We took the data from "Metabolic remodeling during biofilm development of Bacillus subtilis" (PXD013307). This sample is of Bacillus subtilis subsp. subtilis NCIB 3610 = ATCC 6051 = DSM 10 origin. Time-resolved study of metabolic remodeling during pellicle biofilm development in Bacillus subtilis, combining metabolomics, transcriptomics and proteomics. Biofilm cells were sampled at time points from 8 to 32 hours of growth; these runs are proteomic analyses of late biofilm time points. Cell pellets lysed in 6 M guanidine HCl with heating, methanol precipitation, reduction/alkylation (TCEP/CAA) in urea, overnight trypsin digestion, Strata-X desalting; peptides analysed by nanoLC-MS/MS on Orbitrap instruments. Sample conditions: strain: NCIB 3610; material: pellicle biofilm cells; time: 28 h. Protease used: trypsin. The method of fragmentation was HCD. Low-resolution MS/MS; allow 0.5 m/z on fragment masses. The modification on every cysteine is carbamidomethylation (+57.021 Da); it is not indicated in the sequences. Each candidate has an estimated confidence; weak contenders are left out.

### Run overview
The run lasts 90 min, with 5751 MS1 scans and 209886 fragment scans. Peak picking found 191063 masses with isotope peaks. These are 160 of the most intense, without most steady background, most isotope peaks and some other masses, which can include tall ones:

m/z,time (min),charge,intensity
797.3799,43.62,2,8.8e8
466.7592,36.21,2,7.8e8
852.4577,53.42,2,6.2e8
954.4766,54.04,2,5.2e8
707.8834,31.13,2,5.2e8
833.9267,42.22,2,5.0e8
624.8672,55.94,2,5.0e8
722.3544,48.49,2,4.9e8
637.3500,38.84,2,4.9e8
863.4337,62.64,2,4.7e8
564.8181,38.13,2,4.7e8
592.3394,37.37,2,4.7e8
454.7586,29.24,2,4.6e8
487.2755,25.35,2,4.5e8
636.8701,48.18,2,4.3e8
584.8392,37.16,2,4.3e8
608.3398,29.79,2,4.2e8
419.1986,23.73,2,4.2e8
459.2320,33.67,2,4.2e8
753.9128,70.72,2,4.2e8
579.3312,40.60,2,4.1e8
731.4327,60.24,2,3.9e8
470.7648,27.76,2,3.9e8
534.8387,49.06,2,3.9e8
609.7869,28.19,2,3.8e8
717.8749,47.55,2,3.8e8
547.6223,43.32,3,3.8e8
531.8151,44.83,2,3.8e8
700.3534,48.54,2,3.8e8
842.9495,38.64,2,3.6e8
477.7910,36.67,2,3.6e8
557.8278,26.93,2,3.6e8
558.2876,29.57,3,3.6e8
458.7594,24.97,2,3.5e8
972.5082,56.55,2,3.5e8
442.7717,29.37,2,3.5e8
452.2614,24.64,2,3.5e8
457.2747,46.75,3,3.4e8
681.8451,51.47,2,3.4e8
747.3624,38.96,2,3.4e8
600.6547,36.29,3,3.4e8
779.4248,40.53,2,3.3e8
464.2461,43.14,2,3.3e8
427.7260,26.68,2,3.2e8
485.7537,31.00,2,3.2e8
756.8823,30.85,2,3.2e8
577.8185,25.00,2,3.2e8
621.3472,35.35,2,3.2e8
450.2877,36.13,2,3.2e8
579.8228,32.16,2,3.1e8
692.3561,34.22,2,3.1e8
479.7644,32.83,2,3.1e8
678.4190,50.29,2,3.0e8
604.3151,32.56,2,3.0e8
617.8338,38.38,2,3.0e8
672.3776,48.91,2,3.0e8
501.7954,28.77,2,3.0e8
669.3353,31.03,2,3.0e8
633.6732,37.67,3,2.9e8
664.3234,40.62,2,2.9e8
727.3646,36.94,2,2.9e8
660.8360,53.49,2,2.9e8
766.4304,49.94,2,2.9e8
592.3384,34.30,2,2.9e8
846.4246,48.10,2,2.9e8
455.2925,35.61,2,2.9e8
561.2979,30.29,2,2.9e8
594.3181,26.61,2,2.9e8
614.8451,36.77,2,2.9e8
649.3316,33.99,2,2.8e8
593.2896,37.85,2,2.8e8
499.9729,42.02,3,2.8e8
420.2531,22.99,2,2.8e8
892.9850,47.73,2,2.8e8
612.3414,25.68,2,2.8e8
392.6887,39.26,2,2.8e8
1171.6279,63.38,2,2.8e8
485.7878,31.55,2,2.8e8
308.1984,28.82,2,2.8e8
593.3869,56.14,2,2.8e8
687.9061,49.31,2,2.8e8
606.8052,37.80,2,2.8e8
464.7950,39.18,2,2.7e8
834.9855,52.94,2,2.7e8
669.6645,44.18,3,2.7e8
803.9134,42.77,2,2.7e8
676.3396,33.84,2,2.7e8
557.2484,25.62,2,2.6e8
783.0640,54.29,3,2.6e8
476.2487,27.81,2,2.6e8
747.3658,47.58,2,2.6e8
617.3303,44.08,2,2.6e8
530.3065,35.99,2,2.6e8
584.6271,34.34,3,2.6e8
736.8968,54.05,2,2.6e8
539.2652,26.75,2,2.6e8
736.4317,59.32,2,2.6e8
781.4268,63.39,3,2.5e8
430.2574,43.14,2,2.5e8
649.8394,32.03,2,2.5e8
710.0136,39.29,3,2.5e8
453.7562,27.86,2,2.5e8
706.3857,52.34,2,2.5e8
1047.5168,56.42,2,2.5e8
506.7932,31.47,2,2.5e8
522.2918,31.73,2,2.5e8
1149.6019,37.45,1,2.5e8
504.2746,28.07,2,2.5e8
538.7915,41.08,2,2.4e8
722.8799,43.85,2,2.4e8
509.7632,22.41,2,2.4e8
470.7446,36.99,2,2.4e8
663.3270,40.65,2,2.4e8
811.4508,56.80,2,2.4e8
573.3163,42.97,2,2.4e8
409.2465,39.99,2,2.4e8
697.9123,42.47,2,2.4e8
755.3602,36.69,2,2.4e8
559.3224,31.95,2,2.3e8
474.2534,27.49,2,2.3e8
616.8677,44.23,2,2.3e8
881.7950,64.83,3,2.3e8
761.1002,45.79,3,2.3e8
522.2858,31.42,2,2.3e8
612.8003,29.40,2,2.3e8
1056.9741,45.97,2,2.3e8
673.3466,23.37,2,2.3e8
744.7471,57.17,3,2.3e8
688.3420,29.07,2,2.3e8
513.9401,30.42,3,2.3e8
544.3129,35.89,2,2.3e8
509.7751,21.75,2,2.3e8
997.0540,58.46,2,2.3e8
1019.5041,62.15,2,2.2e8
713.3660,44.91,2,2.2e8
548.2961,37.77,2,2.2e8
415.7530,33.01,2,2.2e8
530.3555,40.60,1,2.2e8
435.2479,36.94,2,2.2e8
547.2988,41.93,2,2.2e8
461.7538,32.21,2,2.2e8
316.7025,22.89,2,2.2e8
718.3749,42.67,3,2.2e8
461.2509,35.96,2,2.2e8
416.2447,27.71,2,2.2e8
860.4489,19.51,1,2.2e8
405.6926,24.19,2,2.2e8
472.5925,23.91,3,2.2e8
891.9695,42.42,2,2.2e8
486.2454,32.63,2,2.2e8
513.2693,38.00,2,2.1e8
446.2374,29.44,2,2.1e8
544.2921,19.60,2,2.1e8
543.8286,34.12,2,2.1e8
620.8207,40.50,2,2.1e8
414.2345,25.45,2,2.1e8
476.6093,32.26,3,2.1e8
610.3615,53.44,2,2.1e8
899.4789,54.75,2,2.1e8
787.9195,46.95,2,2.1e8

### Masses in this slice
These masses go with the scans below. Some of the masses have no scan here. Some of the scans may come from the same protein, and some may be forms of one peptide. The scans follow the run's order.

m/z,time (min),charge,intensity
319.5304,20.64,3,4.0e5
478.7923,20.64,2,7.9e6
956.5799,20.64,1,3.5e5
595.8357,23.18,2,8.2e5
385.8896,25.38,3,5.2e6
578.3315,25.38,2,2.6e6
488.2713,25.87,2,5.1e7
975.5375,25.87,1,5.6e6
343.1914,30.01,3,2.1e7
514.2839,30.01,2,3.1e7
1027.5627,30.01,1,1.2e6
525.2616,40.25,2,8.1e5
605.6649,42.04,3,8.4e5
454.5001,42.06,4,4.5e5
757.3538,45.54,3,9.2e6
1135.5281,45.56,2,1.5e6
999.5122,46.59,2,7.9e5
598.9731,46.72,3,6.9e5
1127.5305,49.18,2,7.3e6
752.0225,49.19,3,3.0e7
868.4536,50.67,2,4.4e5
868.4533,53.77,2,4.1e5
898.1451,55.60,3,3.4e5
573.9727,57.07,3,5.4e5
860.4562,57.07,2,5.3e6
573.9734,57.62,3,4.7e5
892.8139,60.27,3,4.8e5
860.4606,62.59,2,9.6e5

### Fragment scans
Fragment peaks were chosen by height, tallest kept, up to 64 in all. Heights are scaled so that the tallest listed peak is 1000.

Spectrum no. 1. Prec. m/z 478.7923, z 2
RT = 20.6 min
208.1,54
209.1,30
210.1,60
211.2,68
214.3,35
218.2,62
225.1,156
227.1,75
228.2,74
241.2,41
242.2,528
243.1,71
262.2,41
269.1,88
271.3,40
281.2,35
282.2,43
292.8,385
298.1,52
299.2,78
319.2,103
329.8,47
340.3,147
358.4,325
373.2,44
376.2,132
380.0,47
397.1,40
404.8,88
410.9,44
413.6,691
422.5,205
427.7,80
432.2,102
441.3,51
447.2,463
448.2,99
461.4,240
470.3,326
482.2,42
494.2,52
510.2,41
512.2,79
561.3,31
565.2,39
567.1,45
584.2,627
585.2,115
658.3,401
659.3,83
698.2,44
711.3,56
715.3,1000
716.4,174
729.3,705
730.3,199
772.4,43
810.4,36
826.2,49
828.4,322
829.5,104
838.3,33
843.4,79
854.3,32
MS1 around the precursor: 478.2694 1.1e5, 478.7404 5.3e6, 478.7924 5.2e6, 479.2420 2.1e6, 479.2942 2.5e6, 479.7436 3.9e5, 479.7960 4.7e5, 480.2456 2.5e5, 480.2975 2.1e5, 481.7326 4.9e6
Fragment assignments: 319.2 is y3 +TAK; 432.2 is y4 +L; 561.3 is y5 +E; 658.3 is y6 +P; 729.3 is y7 +A; 828.4 is y8 +V; 299.2 is b3 +KVA; 210.1 is b2-18; 211.2 is b2-17; 282.2 is b3-17; 659.3 is y6 iso1; 730.3 is y7 iso1; 829.5 is y8 iso1
First choice: KVAPELTAK
Confidence: 0.99
Protein: Methionine-binding lipoprotein MetQ (metQ, O32167)

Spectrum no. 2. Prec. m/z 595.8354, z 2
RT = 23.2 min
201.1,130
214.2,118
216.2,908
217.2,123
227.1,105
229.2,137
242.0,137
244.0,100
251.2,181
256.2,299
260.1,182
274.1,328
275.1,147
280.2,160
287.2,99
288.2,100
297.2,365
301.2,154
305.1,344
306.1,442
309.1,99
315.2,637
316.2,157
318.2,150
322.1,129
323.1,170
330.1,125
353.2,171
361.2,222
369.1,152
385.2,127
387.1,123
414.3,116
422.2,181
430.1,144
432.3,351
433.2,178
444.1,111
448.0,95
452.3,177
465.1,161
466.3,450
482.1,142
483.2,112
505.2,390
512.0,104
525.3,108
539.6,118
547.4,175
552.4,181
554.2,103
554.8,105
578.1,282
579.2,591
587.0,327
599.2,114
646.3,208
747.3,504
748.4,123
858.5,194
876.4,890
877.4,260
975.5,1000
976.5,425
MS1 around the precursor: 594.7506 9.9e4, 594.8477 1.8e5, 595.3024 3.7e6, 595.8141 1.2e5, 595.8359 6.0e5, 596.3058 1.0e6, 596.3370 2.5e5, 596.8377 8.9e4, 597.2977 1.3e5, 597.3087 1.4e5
Fragment assignments: 260.1 is y2 +LK; 361.2 is y3 +T; 432.3 is y4 +A; 274.1 is y5(2+) +D; 646.3 is y6 +V; 747.3 is y7 +T; 876.4 is y8 +E; 975.5 is y9 +V; 552.4 is y10(2+) +K; 216.2 is b2 +SK; 315.2 is b3 +V; 444.1 is b4 +E; 466.3 is b9(2+); 414.3 is y4-18; 858.5 is y8-18; 297.2 is b3-18; 287.2 is a3; 587.0 is p-18(2+); 748.4 is y7 iso1; 877.4 is y8 iso1; 976.5 is y9 iso1
First choice: SKVETVDATLK
Confidence: 0.99
Protein: Methionine-binding lipoprotein MetQ (metQ, O32167)

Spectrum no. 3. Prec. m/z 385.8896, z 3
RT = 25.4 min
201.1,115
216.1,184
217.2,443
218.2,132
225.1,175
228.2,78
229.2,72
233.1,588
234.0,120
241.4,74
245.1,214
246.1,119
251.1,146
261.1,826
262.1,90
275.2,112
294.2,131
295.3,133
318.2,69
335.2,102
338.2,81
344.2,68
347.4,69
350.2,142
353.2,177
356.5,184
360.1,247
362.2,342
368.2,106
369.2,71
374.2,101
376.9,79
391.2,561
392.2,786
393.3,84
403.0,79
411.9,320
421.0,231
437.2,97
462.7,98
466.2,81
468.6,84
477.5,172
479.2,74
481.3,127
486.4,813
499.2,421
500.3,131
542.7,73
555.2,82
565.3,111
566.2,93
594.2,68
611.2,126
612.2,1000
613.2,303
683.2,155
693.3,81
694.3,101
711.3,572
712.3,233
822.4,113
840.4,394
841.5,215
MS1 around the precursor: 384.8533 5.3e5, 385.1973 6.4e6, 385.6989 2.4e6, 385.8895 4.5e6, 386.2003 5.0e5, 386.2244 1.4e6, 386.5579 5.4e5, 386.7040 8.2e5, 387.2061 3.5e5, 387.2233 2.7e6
Fragment assignments: 275.2 is y2 +KK; 362.2 is y3 +S; 499.2 is y4 +H; 612.2 is y5 +L; 711.3 is y6 +V; 840.4 is y7 +E; 421.0 is y7(2+); 486.4 is y8(2+) +M; 542.7 is y9(2+) +L; 344.2 is y3-18; 481.3 is y4-18; 594.2 is y5-18; 356.5 is y6(2+) or y9-18(3+); 500.3 is y4 iso1; 613.2 is y5 iso1; 712.3 is y6 iso1; 841.5 is y7 iso1
First choice: ALMEVLHSKK
Confidence: 0.99
Protein: Methionine-binding lipoprotein MetQ (metQ, O32167)

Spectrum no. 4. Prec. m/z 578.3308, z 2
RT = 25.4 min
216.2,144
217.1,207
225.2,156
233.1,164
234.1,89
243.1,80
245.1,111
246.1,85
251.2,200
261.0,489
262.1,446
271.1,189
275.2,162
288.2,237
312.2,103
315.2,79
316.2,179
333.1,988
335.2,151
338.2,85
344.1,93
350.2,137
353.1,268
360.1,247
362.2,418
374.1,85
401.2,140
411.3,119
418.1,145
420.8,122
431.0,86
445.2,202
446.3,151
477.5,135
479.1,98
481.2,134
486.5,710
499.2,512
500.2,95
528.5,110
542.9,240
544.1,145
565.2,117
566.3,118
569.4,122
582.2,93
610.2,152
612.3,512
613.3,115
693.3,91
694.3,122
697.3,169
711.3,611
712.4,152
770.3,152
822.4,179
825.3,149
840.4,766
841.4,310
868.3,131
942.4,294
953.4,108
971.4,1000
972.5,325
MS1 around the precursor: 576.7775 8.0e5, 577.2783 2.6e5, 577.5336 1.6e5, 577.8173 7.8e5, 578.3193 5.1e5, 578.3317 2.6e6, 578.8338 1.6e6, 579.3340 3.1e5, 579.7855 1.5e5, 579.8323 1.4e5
Same neutral mass as scan 3, at another charge and at about the same time. Shared peaks include that scan's y3, y4, y5, y6, y7, y7(2+), y8(2+) and y9(2+).
Fragment assignments: 275.2 is y2 +KK; 362.2 is y3 +S; 499.2 is y4 +H; 612.3 is y5 +L; 711.3 is y6 +V; 840.4 is y7 +E; 420.8 is y7(2+); 971.4 is y8 +M; 486.5 is y8(2+); 542.9 is y9(2+) +L; 316.2 is b3 +ALM; 445.2 is b4 +E; 344.1 is y3-18; 481.2 is y4-18; 694.3 is y6-17; 822.4 is y7-18; 288.2 is a3; 569.4 is p-18(2+); 500.2 is y4 iso1; 613.3 is y5 iso1; 712.4 is y6 iso1; 841.4 is y7 iso1; 972.5 is y8 iso1
First choice: ALMEVLHSKK
Confidence: 0.99
Protein: Methionine-binding lipoprotein MetQ (metQ, O32167)

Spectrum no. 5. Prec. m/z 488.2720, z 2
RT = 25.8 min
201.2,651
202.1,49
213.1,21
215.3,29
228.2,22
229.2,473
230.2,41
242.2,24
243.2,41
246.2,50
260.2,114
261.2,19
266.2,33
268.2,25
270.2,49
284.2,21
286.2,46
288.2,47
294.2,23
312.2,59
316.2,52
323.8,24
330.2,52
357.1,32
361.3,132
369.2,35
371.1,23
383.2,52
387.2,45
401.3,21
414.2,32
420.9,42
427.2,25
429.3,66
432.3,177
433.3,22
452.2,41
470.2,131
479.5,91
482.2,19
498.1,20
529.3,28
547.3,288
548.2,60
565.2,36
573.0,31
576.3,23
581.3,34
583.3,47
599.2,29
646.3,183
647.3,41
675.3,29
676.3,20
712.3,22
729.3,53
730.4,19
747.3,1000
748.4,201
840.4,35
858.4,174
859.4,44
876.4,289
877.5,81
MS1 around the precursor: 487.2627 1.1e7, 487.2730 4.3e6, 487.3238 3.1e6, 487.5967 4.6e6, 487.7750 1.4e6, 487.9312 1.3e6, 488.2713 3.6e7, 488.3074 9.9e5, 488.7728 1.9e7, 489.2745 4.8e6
Against scan 2, the neutral mass is about 215.13 Da lighter. The peaks in common include that scan's y2, y3, y4, y6, y7 and y8. Shifted by that mass: scan 2's b4 to 229.2 (b2 here).
Fragment assignments: 260.2 is y2 +LK; 361.3 is y3 +T; 432.3 is y4 +A; 547.3 is y5 +D; 646.3 is y6 +V; 747.3 is y7 +T; 876.4 is y8 +E; 229.2 is b2 +VE; 330.2 is b3 +T; 429.3 is b4 +V; 242.2 is y2-18; 243.2 is y2-17; 414.2 is y4-18; 529.3 is y5-18; 729.3 is y7-18; 858.4 is y8-18; 312.2 is b3-18; 201.2 is a2; 401.3 is a4; 479.5 is p-18(2+); 433.3 is y4 iso1; 548.2 is y5 iso1; 647.3 is y6 iso1; 748.4 is y7 iso1; 877.5 is y8 iso1
First choice: VETVDATLK
Confidence: 0.99
Protein: Methionine-binding lipoprotein MetQ (metQ, O32167)

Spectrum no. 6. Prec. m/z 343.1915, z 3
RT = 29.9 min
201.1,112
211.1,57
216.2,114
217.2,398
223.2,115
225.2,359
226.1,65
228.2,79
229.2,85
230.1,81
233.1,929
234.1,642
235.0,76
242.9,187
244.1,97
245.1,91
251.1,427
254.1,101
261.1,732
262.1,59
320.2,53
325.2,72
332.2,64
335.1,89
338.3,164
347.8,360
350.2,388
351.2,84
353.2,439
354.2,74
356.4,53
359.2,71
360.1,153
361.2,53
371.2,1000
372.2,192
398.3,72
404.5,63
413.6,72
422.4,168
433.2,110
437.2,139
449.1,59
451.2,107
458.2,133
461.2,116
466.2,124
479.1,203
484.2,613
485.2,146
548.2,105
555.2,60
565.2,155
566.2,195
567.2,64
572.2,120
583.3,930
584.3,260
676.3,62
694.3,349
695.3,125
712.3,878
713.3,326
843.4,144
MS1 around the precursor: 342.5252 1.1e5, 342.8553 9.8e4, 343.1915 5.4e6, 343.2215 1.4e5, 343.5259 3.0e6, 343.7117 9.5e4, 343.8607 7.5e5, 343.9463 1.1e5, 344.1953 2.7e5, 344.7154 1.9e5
Compared with scan 3, this peptide measures about 128.09 Da lighter. Shifted by that mass: that scan's y3 to 234.1 (y2 here), y4 to 371.2 (y3 here), y5 to 484.2 (y4 here), y6 to 583.3 (y5 here), y7 to 712.3 (y6 here).
Fragment assignments: 234.1 is y2 +SK; 371.2 is y3 +H; 484.2 is y4 +L; 242.9 is y4(2+); 583.3 is y5 +V; 712.3 is y6 +E; 843.4 is y7 +M; 422.4 is y7(2+); 223.2 is b4(2+); 466.2 is y4-18; 320.2 is b6-18(2+); 372.2 is y3 iso1; 485.2 is y4 iso1; 584.3 is y5 iso1; 713.3 is y6 iso1
First choice: ALMEVLHSK
Confidence: 0.99
Protein: Methionine-binding lipoprotein MetQ (metQ, O32167)

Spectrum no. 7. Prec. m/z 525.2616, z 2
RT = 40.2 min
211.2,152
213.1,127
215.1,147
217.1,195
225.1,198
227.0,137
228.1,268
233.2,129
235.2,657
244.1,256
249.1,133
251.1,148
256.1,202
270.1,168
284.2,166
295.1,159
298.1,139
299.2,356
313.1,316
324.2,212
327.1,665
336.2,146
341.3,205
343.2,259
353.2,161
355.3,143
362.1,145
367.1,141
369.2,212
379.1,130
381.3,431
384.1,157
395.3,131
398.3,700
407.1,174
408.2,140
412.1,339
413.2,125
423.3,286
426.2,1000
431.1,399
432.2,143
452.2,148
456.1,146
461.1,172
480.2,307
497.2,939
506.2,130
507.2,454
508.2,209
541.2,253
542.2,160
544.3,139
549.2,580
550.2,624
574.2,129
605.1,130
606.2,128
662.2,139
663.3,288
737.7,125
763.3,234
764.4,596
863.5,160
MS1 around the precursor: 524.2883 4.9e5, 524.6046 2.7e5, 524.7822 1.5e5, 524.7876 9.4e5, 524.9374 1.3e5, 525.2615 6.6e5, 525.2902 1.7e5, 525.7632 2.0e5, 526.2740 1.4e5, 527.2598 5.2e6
Fragment assignments: 235.2 is y2 +SE; 431.1 is y4 +PV; 544.3 is y5 +L; 336.2 is b3 +YDG; 407.1 is b4 +A; 506.2 is b5 +V; 217.1 is y2-18; 251.1 is a2; 379.1 is a4; 432.2 is y4 iso1
First choice: YDGAVLPVSE
Confidence: 0.70
Protein: Methionine-binding lipoprotein MetQ (metQ, O32167), if the peptide is right

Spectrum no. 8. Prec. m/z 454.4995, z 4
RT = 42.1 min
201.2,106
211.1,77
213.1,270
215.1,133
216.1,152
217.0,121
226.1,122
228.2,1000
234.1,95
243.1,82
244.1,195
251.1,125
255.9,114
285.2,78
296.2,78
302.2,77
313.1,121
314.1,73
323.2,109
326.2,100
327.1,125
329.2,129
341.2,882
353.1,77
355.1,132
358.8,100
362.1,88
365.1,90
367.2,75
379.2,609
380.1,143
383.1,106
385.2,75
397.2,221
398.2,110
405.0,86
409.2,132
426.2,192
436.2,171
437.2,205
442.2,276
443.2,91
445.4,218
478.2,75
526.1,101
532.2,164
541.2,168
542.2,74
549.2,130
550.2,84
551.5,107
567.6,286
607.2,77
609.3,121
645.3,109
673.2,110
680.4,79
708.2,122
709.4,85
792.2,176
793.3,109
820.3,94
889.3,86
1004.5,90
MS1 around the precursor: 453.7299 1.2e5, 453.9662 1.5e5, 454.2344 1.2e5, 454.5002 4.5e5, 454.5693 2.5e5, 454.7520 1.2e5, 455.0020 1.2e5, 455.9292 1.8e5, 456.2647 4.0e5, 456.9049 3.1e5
Fragment assignments: 234.1 is y2 +SK; 397.2 is y3 +Y; 645.3 is y11(2+); 213.1 is b2 +LV; 327.1 is b3 +N; 228.2 is b5(2+) +AG; 526.1 is b6 +A; 1004.5 is b10; 551.5 is b11(2+) +P; 216.1 is y2-18; 379.2 is y3-18; 437.2 is b5-18; 607.2 is b7-18; 380.1 is y3-18 iso1
First choice: LVNAGAVHLEPFGIYSK
Confidence: 0.99
Protein: Methionine-binding lipoprotein MetQ (metQ, O32167)

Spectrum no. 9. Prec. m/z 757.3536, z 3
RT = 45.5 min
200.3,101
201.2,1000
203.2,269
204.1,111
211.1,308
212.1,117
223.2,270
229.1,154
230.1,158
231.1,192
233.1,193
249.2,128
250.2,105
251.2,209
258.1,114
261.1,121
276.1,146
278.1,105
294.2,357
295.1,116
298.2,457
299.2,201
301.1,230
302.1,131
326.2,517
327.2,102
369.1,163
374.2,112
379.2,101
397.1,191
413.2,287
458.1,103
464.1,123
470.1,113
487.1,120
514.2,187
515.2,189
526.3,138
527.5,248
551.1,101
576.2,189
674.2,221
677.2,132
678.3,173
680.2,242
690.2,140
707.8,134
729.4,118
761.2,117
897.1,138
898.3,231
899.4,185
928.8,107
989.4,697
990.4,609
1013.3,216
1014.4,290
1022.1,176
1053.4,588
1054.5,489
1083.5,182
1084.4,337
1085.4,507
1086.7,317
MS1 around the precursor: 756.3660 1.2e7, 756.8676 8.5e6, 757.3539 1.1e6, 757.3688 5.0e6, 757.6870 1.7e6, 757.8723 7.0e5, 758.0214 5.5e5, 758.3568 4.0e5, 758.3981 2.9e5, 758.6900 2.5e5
Fragment assignments: 294.2 is y2 +M[+15.9949]K; 551.1 is y4 +QE; 680.2 is y5 +E; 1053.4 is y8 +PYL; 928.8 is y14(2+); 229.1 is b2 +EV; 989.4 is b16(2+); 211.1 is b2-18; 674.2 is b6-18; 201.2 is a2; 276.1 is y2-18 or y4(2+); 397.1 is b4-18 or y6(2+); 1054.5 is y8 iso1
First choice: EVDANYFQHIPYLEQEM[+15.9949]K
Confidence: 0.90
Protein: Methionine-binding lipoprotein MetQ (metQ, O32167)

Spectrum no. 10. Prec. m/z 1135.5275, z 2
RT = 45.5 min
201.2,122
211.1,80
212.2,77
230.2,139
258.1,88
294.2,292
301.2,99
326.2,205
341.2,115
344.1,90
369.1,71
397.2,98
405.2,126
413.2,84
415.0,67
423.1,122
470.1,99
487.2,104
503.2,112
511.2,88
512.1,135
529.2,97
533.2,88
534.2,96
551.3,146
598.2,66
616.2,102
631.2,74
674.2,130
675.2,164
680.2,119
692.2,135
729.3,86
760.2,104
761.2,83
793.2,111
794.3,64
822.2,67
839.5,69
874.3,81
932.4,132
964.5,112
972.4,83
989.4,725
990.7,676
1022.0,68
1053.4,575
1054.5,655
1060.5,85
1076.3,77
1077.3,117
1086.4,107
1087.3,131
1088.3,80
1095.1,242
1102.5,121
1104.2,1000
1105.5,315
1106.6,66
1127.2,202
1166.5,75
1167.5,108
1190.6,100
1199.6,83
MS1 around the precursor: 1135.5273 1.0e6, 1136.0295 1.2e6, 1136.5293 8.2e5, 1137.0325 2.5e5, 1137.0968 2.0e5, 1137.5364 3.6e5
Same neutral mass as scan 9, at another charge and at about the same time. Shared peaks include that scan's b16(2+), y2, y4, y5 and y8.
Fragment assignments: 294.2 is y2 +M[+15.9949]K; 423.1 is y3 +E; 551.3 is y4 +Q; 680.2 is y5 +E; 793.2 is y6 +L; 1053.4 is y8 +PY; 1166.5 is y9 +I; 344.1 is b3 +EVD; 415.0 is b4 +A; 529.2 is b5 +N; 692.2 is b6 +Y; 839.5 is b7 +F; 989.4 is b16(2+); 533.2 is y4-18; 534.2 is y4-17; 211.1 is b2-18; 326.2 is b3-18; 397.2 is b4-18; 511.2 is b5-18; 512.1 is b5-17; 674.2 is b6-18; 675.2 is b6-17; 822.2 is b7-17; 1086.4 is b9-18; 1087.3 is b9-17; 201.2 is a2; 794.3 is y6 iso1; 1088.3 is b9-17 iso1
First choice: EVDANYFQHIPYLEQEM[+15.9949]K
Confidence: 0.99
Protein: Methionine-binding lipoprotein MetQ (metQ, O32167)

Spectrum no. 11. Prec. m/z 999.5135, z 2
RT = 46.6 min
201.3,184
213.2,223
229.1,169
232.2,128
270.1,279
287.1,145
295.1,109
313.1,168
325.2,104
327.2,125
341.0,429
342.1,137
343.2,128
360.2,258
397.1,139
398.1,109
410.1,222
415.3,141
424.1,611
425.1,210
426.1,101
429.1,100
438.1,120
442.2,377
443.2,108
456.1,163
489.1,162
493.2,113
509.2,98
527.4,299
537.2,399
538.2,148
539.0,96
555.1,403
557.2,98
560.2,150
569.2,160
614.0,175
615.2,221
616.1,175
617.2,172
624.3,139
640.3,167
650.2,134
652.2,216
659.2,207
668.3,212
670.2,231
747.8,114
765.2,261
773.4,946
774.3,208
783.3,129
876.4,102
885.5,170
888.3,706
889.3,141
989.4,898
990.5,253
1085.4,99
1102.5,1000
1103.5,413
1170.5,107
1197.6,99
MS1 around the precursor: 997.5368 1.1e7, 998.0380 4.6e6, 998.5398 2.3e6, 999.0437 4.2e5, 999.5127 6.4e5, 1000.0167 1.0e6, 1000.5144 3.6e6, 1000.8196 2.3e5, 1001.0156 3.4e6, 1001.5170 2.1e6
Fragment assignments: 360.2 is y3 +QGR; 489.1 is y4 +E; 560.2 is y5 +A; 659.2 is y6 +V; 773.4 is y7 +N; 888.3 is y8 +N[+0.9840]; 989.4 is y9 +T; 1102.5 is y10 +L; 885.5 is y17(2+); 229.1 is b2 +DL; 569.2 is b6; 670.2 is b7 +T; 783.3 is b8 +I; 1085.4 is y10-17; 652.2 is b7-18; 765.2 is b8-18; 774.3 is y7 iso1; 889.3 is y8 iso1; 1103.5 is y10 iso1
First choice: DLPDGATIILTN[+0.9840]NVAEQGR
Confidence: 0.25
Next best: DLPDGATIILTNN[+0.9840]VAEQGR (0.15)
Positional isomers that this scan does not fully resolve.
Protein: Methionine-binding lipoprotein MetQ (metQ, O32167), if the peptide is right

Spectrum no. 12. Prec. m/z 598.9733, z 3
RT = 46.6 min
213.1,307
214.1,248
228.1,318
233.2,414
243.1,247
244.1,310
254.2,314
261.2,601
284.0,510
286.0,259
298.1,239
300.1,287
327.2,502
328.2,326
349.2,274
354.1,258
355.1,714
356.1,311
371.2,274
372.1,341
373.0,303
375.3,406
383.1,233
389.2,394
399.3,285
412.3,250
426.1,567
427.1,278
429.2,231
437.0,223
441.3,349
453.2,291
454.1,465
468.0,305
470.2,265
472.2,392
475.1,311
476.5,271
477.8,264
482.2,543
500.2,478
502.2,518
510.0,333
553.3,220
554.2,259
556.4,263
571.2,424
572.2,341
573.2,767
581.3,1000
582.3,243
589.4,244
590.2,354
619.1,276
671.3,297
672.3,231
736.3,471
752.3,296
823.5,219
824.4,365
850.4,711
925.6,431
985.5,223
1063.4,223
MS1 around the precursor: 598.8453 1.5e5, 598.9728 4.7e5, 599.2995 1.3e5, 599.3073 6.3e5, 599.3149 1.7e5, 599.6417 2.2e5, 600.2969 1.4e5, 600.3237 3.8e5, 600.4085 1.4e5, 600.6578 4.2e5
Fragment assignments: 261.2 is y2 +NK; 389.2 is y3 +Q; 502.2 is y4 +I; 573.2 is y5 +A; 736.3 is y6 +Y; 850.4 is y7 +N; 475.1 is y8(2+) +V; 1063.4 is y9 +N; 472.2 is b5; 619.1 is b6 +F; 243.1 is y2-18; 371.2 is y3-18
First choice: EGDAVFINVNYAIQNK
Confidence: 0.99
Protein: Methionine-binding lipoprotein MetQ (metQ, O32167)

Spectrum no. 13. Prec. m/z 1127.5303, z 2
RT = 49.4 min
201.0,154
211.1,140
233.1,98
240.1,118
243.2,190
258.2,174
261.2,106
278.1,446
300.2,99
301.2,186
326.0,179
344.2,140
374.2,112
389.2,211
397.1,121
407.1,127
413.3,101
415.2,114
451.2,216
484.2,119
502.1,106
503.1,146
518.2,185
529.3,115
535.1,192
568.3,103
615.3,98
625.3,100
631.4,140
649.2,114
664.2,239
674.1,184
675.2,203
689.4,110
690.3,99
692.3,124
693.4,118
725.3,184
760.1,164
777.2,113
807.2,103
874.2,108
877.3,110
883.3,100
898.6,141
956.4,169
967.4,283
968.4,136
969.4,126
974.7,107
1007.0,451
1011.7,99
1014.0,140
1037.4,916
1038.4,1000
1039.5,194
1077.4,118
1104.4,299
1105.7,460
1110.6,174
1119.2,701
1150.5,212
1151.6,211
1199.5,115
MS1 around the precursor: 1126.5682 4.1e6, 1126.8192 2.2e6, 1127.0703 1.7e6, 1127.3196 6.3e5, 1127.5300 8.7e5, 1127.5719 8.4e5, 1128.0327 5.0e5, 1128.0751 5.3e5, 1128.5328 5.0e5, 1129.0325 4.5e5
Against scan 9, the neutral mass is about 15.99 Da lighter. Moved by the same mass: that scan's y2 to 278.1, y4 to 535.1, y5 to 664.2, y8 to 1037.4.
Fragment assignments: 278.1 is y2 +MK; 407.1 is y3 +E; 535.1 is y4 +Q; 664.2 is y5 +E; 1037.4 is y8 +PYL; 1150.5 is y9 +I; 344.2 is b3 +EVD; 415.2 is b4 +A; 529.3 is b5 +N; 692.3 is b6 +Y; 967.4 is b8 +FQ; 1104.4 is b9 +H; 389.2 is y3-18; 518.2 is y4-17; 211.1 is b2-18; 326.0 is b3-18; 397.1 is b4-18; 675.2 is b6-17; 1199.5 is b10-18; 201.0 is a2; 968.4 is b8 iso1
First choice: EVDANYFQHIPYLEQEMK
Confidence: 0.99
Protein: Methionine-binding lipoprotein MetQ (metQ, O32167)

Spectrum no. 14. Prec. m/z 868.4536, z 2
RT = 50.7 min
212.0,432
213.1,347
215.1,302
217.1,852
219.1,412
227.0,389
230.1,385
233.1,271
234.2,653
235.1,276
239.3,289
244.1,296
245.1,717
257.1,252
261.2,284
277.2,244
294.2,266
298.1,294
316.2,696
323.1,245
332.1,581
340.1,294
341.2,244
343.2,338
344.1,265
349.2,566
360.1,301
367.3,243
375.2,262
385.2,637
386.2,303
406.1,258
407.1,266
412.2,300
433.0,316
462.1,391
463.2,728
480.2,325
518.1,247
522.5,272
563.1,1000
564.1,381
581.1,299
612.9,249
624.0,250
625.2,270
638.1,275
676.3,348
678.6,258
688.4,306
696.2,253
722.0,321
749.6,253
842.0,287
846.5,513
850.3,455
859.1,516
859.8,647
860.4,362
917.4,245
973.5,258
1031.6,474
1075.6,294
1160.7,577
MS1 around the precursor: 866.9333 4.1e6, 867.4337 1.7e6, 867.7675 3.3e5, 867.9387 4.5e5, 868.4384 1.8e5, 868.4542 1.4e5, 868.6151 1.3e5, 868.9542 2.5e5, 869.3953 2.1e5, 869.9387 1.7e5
Fragment assignments: 234.2 is y2 +SK; 349.2 is y3 +D; 462.1 is y4 +L; 563.1 is y5 +T; 676.3 is y6 +I; 846.5 is y8 +GL; 917.4 is y9 +A; 1031.6 is y10 +N; 1160.7 is y11 +E; 245.1 is b2 +ML; 316.2 is b3 +A; 463.2 is b4 +M[+15.9949]; 227.0 is b2-18; 298.1 is b3-18; 217.1 is a2; 859.8 is p-18(2+); 564.1 is y5 iso1
First choice: MLAM[+15.9949]LENAGLITLDSK
Confidence: 0.75
Next best: M[+15.9949]LAMLENAGLITLDSK (0.20)
Positional isomers that this scan does not fully resolve.
Protein: Methionine-binding lipoprotein MetQ (metQ, O32167)

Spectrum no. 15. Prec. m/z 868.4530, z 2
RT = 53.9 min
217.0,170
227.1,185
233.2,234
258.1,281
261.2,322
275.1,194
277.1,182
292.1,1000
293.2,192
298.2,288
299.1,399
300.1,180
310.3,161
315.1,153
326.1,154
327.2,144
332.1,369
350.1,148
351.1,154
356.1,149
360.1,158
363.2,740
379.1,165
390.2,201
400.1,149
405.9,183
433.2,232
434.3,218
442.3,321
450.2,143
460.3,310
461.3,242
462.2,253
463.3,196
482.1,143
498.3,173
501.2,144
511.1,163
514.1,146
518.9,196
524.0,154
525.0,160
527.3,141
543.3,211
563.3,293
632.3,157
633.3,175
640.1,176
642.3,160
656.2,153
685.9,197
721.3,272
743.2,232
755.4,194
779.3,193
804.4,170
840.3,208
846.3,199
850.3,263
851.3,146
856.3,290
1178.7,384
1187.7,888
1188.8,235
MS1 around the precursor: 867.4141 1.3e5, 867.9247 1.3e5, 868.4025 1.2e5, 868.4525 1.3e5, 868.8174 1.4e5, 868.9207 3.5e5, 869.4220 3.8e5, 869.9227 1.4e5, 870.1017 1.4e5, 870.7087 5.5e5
Fragment assignments: 462.2 is y4; 563.3 is y5 +T; 846.3 is y8 +GLI; 261.2 is b2 +M[+15.9949]L; 332.1 is b3 +A; 217.0 is y2-17; 233.2 is a2
First choice: M[+15.9949]LAMLENAGLITLDSK
Confidence: 0.90
Protein: Methionine-binding lipoprotein MetQ (metQ, O32167)

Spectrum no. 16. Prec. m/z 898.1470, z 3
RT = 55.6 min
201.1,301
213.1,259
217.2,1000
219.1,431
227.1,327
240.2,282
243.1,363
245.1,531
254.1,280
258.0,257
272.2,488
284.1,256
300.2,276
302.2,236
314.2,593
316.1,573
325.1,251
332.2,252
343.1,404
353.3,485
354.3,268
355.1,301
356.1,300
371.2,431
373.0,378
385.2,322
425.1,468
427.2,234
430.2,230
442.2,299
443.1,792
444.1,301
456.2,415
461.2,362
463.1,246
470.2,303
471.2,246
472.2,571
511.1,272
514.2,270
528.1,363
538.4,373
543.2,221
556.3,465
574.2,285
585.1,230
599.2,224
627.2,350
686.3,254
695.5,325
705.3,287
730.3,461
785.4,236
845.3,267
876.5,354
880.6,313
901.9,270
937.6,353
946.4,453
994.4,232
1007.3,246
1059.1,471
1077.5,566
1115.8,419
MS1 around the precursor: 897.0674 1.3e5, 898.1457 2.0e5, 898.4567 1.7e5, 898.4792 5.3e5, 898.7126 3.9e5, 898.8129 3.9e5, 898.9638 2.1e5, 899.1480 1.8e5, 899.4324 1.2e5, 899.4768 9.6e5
Fragment assignments: 876.5 is y8; 901.9 is y17(2+); 937.6 is y18(2+) +A; 994.4 is y19(2+) +N; 1059.1 is y20(2+) +E; 1115.8 is y21(2+) +L; 245.1 is b2 +ML; 316.1 is b3 +A; 463.1 is b4 +M[+15.9949]; 705.3 is b6 +LE; 217.2 is a2
First choice: MLAM[+15.9949]LENAGLITLDSKVETVDATLK
Confidence: 0.90
Protein: Methionine-binding lipoprotein MetQ (metQ, O32167)

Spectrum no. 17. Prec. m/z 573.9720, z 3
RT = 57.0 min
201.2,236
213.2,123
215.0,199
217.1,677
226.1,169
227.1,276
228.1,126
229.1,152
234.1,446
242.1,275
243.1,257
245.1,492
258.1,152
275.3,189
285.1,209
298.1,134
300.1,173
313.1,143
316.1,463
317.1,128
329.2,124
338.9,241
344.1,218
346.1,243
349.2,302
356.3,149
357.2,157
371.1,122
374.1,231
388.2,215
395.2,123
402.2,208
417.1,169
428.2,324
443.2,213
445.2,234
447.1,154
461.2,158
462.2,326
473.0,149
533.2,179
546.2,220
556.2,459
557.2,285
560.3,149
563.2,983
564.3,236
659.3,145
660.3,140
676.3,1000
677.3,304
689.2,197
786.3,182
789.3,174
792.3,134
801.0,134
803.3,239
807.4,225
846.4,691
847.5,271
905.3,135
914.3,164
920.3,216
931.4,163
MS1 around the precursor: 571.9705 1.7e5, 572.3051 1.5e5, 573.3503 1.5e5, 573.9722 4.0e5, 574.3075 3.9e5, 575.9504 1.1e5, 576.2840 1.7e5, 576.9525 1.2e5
Relative to scan 15, this peptide measures about 16.00 Da lighter. Recurring here: scan 15's y4, y5 and y8. Moved by the same mass: that scan's b2 to 245.1, b3 to 316.1.
Fragment assignments: 234.1 is y2 +SK; 349.2 is y3 +D; 462.2 is y4 +L; 563.2 is y5 +T; 676.3 is y6 +I; 789.3 is y7 +L; 846.4 is y8 +G; 245.1 is b2 +ML; 316.1 is b3 +A; 447.1 is b4 +M; 560.3 is b5 +L; 803.3 is b7 +EN; 931.4 is b9 +AG; 445.2 is y4-17; 659.3 is y6-17; 227.1 is b2-18; 298.1 is b3-18; 217.1 is a2; 564.3 is y5 iso1; 677.3 is y6 iso1; 847.5 is y8 iso1
First choice: MLAMLENAGLITLDSK
Confidence: 0.99
Protein: Methionine-binding lipoprotein MetQ (metQ, O32167)

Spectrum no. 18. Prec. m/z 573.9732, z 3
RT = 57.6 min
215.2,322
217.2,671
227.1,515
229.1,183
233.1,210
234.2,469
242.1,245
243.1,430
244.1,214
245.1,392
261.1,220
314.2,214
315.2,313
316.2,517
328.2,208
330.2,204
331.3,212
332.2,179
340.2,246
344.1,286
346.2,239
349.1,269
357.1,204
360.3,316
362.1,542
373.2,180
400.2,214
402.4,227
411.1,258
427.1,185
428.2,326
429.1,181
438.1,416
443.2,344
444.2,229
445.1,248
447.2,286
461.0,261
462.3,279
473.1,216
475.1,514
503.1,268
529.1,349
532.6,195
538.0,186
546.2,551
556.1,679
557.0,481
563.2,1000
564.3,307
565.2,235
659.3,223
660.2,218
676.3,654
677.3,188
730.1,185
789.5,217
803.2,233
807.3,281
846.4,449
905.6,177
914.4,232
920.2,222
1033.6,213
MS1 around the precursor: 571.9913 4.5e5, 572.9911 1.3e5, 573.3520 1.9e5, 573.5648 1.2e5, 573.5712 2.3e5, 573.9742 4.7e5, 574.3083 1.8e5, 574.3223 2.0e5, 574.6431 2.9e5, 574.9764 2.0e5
The same precursor as scan 17. Recurring here: that scan's b7, y2, y3, y4, y5, y6, y7 and y8.
Fragment assignments: 234.2 is y2 +SK; 349.1 is y3 +D; 462.3 is y4 +L; 563.2 is y5 +T; 676.3 is y6 +I; 789.5 is y7 +L; 846.4 is y8 +G; 245.1 is b2 +ML; 316.2 is b3 +A; 447.2 is b4 +M; 803.2 is b7 +LEN; 438.1 is b8(2+) +A; 445.1 is y4-17; 659.3 is y6-17; 564.3 is y5 iso1; 677.3 is y6 iso1
First choice: MLAMLENAGLITLDSK
Confidence: 0.99
Protein: Methionine-binding lipoprotein MetQ (metQ, O32167)

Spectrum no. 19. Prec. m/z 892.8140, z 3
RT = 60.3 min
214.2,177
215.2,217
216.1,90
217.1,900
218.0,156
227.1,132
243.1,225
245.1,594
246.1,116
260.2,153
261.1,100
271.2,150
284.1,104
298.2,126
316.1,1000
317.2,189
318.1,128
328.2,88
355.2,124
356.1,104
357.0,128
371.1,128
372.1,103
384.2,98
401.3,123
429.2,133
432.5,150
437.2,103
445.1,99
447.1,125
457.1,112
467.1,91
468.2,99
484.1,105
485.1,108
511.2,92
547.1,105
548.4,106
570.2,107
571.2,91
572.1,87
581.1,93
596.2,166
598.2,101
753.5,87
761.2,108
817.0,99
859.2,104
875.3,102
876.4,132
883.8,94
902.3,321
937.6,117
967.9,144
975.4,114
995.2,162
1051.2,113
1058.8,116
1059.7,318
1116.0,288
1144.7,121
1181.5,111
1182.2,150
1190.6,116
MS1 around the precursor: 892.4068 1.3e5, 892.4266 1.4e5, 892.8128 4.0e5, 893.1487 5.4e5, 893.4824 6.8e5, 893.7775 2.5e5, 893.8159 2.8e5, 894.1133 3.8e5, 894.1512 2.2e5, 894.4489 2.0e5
Compared with scan 16, the neutral mass is about 16.00 Da lighter. Recurring here: that scan's b2, b3, y8, y17(2+) and y18(2+). Moved by the same mass: that scan's b4 to 447.1.
Fragment assignments: 260.2 is y2 +LK; 876.4 is y8; 1190.6 is y11 +SKV; 817.0 is y15(2+); 902.3 is y17(2+) +GL; 937.6 is y18(2+) +A; 245.1 is b2 +ML; 316.1 is b3 +A; 447.1 is b4 +M; 227.1 is b2-18; 429.2 is b4-18; 217.1 is a2
First choice: MLAMLENAGLITLDSKVETVDATLK
Confidence: 0.99
Protein: Methionine-binding lipoprotein MetQ (metQ, O32167)

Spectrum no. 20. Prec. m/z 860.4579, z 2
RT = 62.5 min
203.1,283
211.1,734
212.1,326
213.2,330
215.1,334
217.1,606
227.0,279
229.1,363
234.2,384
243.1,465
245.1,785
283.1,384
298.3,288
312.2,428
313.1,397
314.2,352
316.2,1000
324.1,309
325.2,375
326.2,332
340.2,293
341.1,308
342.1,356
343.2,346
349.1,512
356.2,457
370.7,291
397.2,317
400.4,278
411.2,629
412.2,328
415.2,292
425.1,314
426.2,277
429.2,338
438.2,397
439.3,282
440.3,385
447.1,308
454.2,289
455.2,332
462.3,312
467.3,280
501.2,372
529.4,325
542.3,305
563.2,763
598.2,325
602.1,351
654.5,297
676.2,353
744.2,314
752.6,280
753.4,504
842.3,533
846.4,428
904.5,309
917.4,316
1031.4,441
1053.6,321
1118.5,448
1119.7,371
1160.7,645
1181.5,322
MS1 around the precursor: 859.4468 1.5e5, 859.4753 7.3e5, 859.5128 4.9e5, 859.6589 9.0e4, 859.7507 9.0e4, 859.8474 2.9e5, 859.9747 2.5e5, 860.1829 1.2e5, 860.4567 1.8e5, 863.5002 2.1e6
Same neutral mass as scan 18, in a different charge state, but 5 min later. The peaks in common include scan 18's b3, b4, y2, y3, y4, y5, y6 and y8.
Fragment assignments: 234.2 is y2 +SK; 349.1 is y3 +D; 462.3 is y4 +L; 563.2 is y5 +T; 676.2 is y6 +I; 846.4 is y8 +GL; 917.4 is y9 +A; 1031.4 is y10 +N; 1160.7 is y11 +E; 245.1 is b2 +ML; 316.2 is b3 +A; 447.1 is b4 +M; 227.0 is b2-18; 298.3 is b3-18; 429.2 is b4-18; 542.3 is b5-18; 217.1 is a2
First choice: MLAMLENAGLITLDSK
Confidence: 0.99
Protein: Methionine-binding lipoprotein MetQ (metQ, O32167)

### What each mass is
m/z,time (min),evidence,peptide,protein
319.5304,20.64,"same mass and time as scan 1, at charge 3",KVAPELTAK,metQ
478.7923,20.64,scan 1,KVAPELTAK,metQ
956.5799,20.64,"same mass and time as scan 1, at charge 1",KVAPELTAK,metQ
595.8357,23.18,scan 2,SKVETVDATLK,metQ
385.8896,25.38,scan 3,ALMEVLHSKK,metQ
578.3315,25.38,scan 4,ALMEVLHSKK,metQ
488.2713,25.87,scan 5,VETVDATLK,metQ
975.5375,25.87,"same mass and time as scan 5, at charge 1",VETVDATLK,metQ
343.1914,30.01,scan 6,ALMEVLHSK,metQ
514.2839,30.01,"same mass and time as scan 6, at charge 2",ALMEVLHSK,metQ
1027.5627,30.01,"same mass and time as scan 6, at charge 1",ALMEVLHSK,metQ
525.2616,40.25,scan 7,YDGAVLPVSE (uncertain),"metQ, if the peptide is right"
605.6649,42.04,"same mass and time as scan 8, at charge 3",LVNAGAVHLEPFGIYSK,metQ
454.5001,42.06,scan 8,LVNAGAVHLEPFGIYSK,metQ
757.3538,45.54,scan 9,EVDANYFQHIPYLEQEM[+15.9949]K,metQ
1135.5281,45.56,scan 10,EVDANYFQHIPYLEQEM[+15.9949]K,metQ
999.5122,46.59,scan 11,DLPDGATIILTN[+0.9840]NVAEQGR (only a guess),"metQ, if the peptide is right"
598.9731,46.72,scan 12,EGDAVFINVNYAIQNK,metQ
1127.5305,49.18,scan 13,EVDANYFQHIPYLEQEMK,metQ
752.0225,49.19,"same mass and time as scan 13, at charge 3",EVDANYFQHIPYLEQEMK,metQ
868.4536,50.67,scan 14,MLAM[+15.9949]LENAGLITLDSK (site uncertain),metQ
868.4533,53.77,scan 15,M[+15.9949]LAMLENAGLITLDSK,metQ
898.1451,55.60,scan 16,MLAM[+15.9949]LENAGLITLDSKVETVDATLK,metQ
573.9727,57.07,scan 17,MLAMLENAGLITLDSK,metQ
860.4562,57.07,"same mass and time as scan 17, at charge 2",MLAMLENAGLITLDSK,metQ
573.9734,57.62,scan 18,MLAMLENAGLITLDSK,metQ
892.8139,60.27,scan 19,MLAMLENAGLITLDSKVETVDATLK,metQ
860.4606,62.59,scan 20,MLAMLENAGLITLDSK,metQ

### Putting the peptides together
- Scans 1, 2, 3, 4, 5, 6, 8, 9, 10, 12, 13, 14, 15, 16, 17, 18, 19 and 20: 10 peptides of Methionine-binding lipoprotein MetQ (metQ, O32167). These scans cover residues 79-96, 103-119, 145-169, 182-190, 196-211 and 247-256 of its 274 residues. Scans 7 and 11 may belong here too.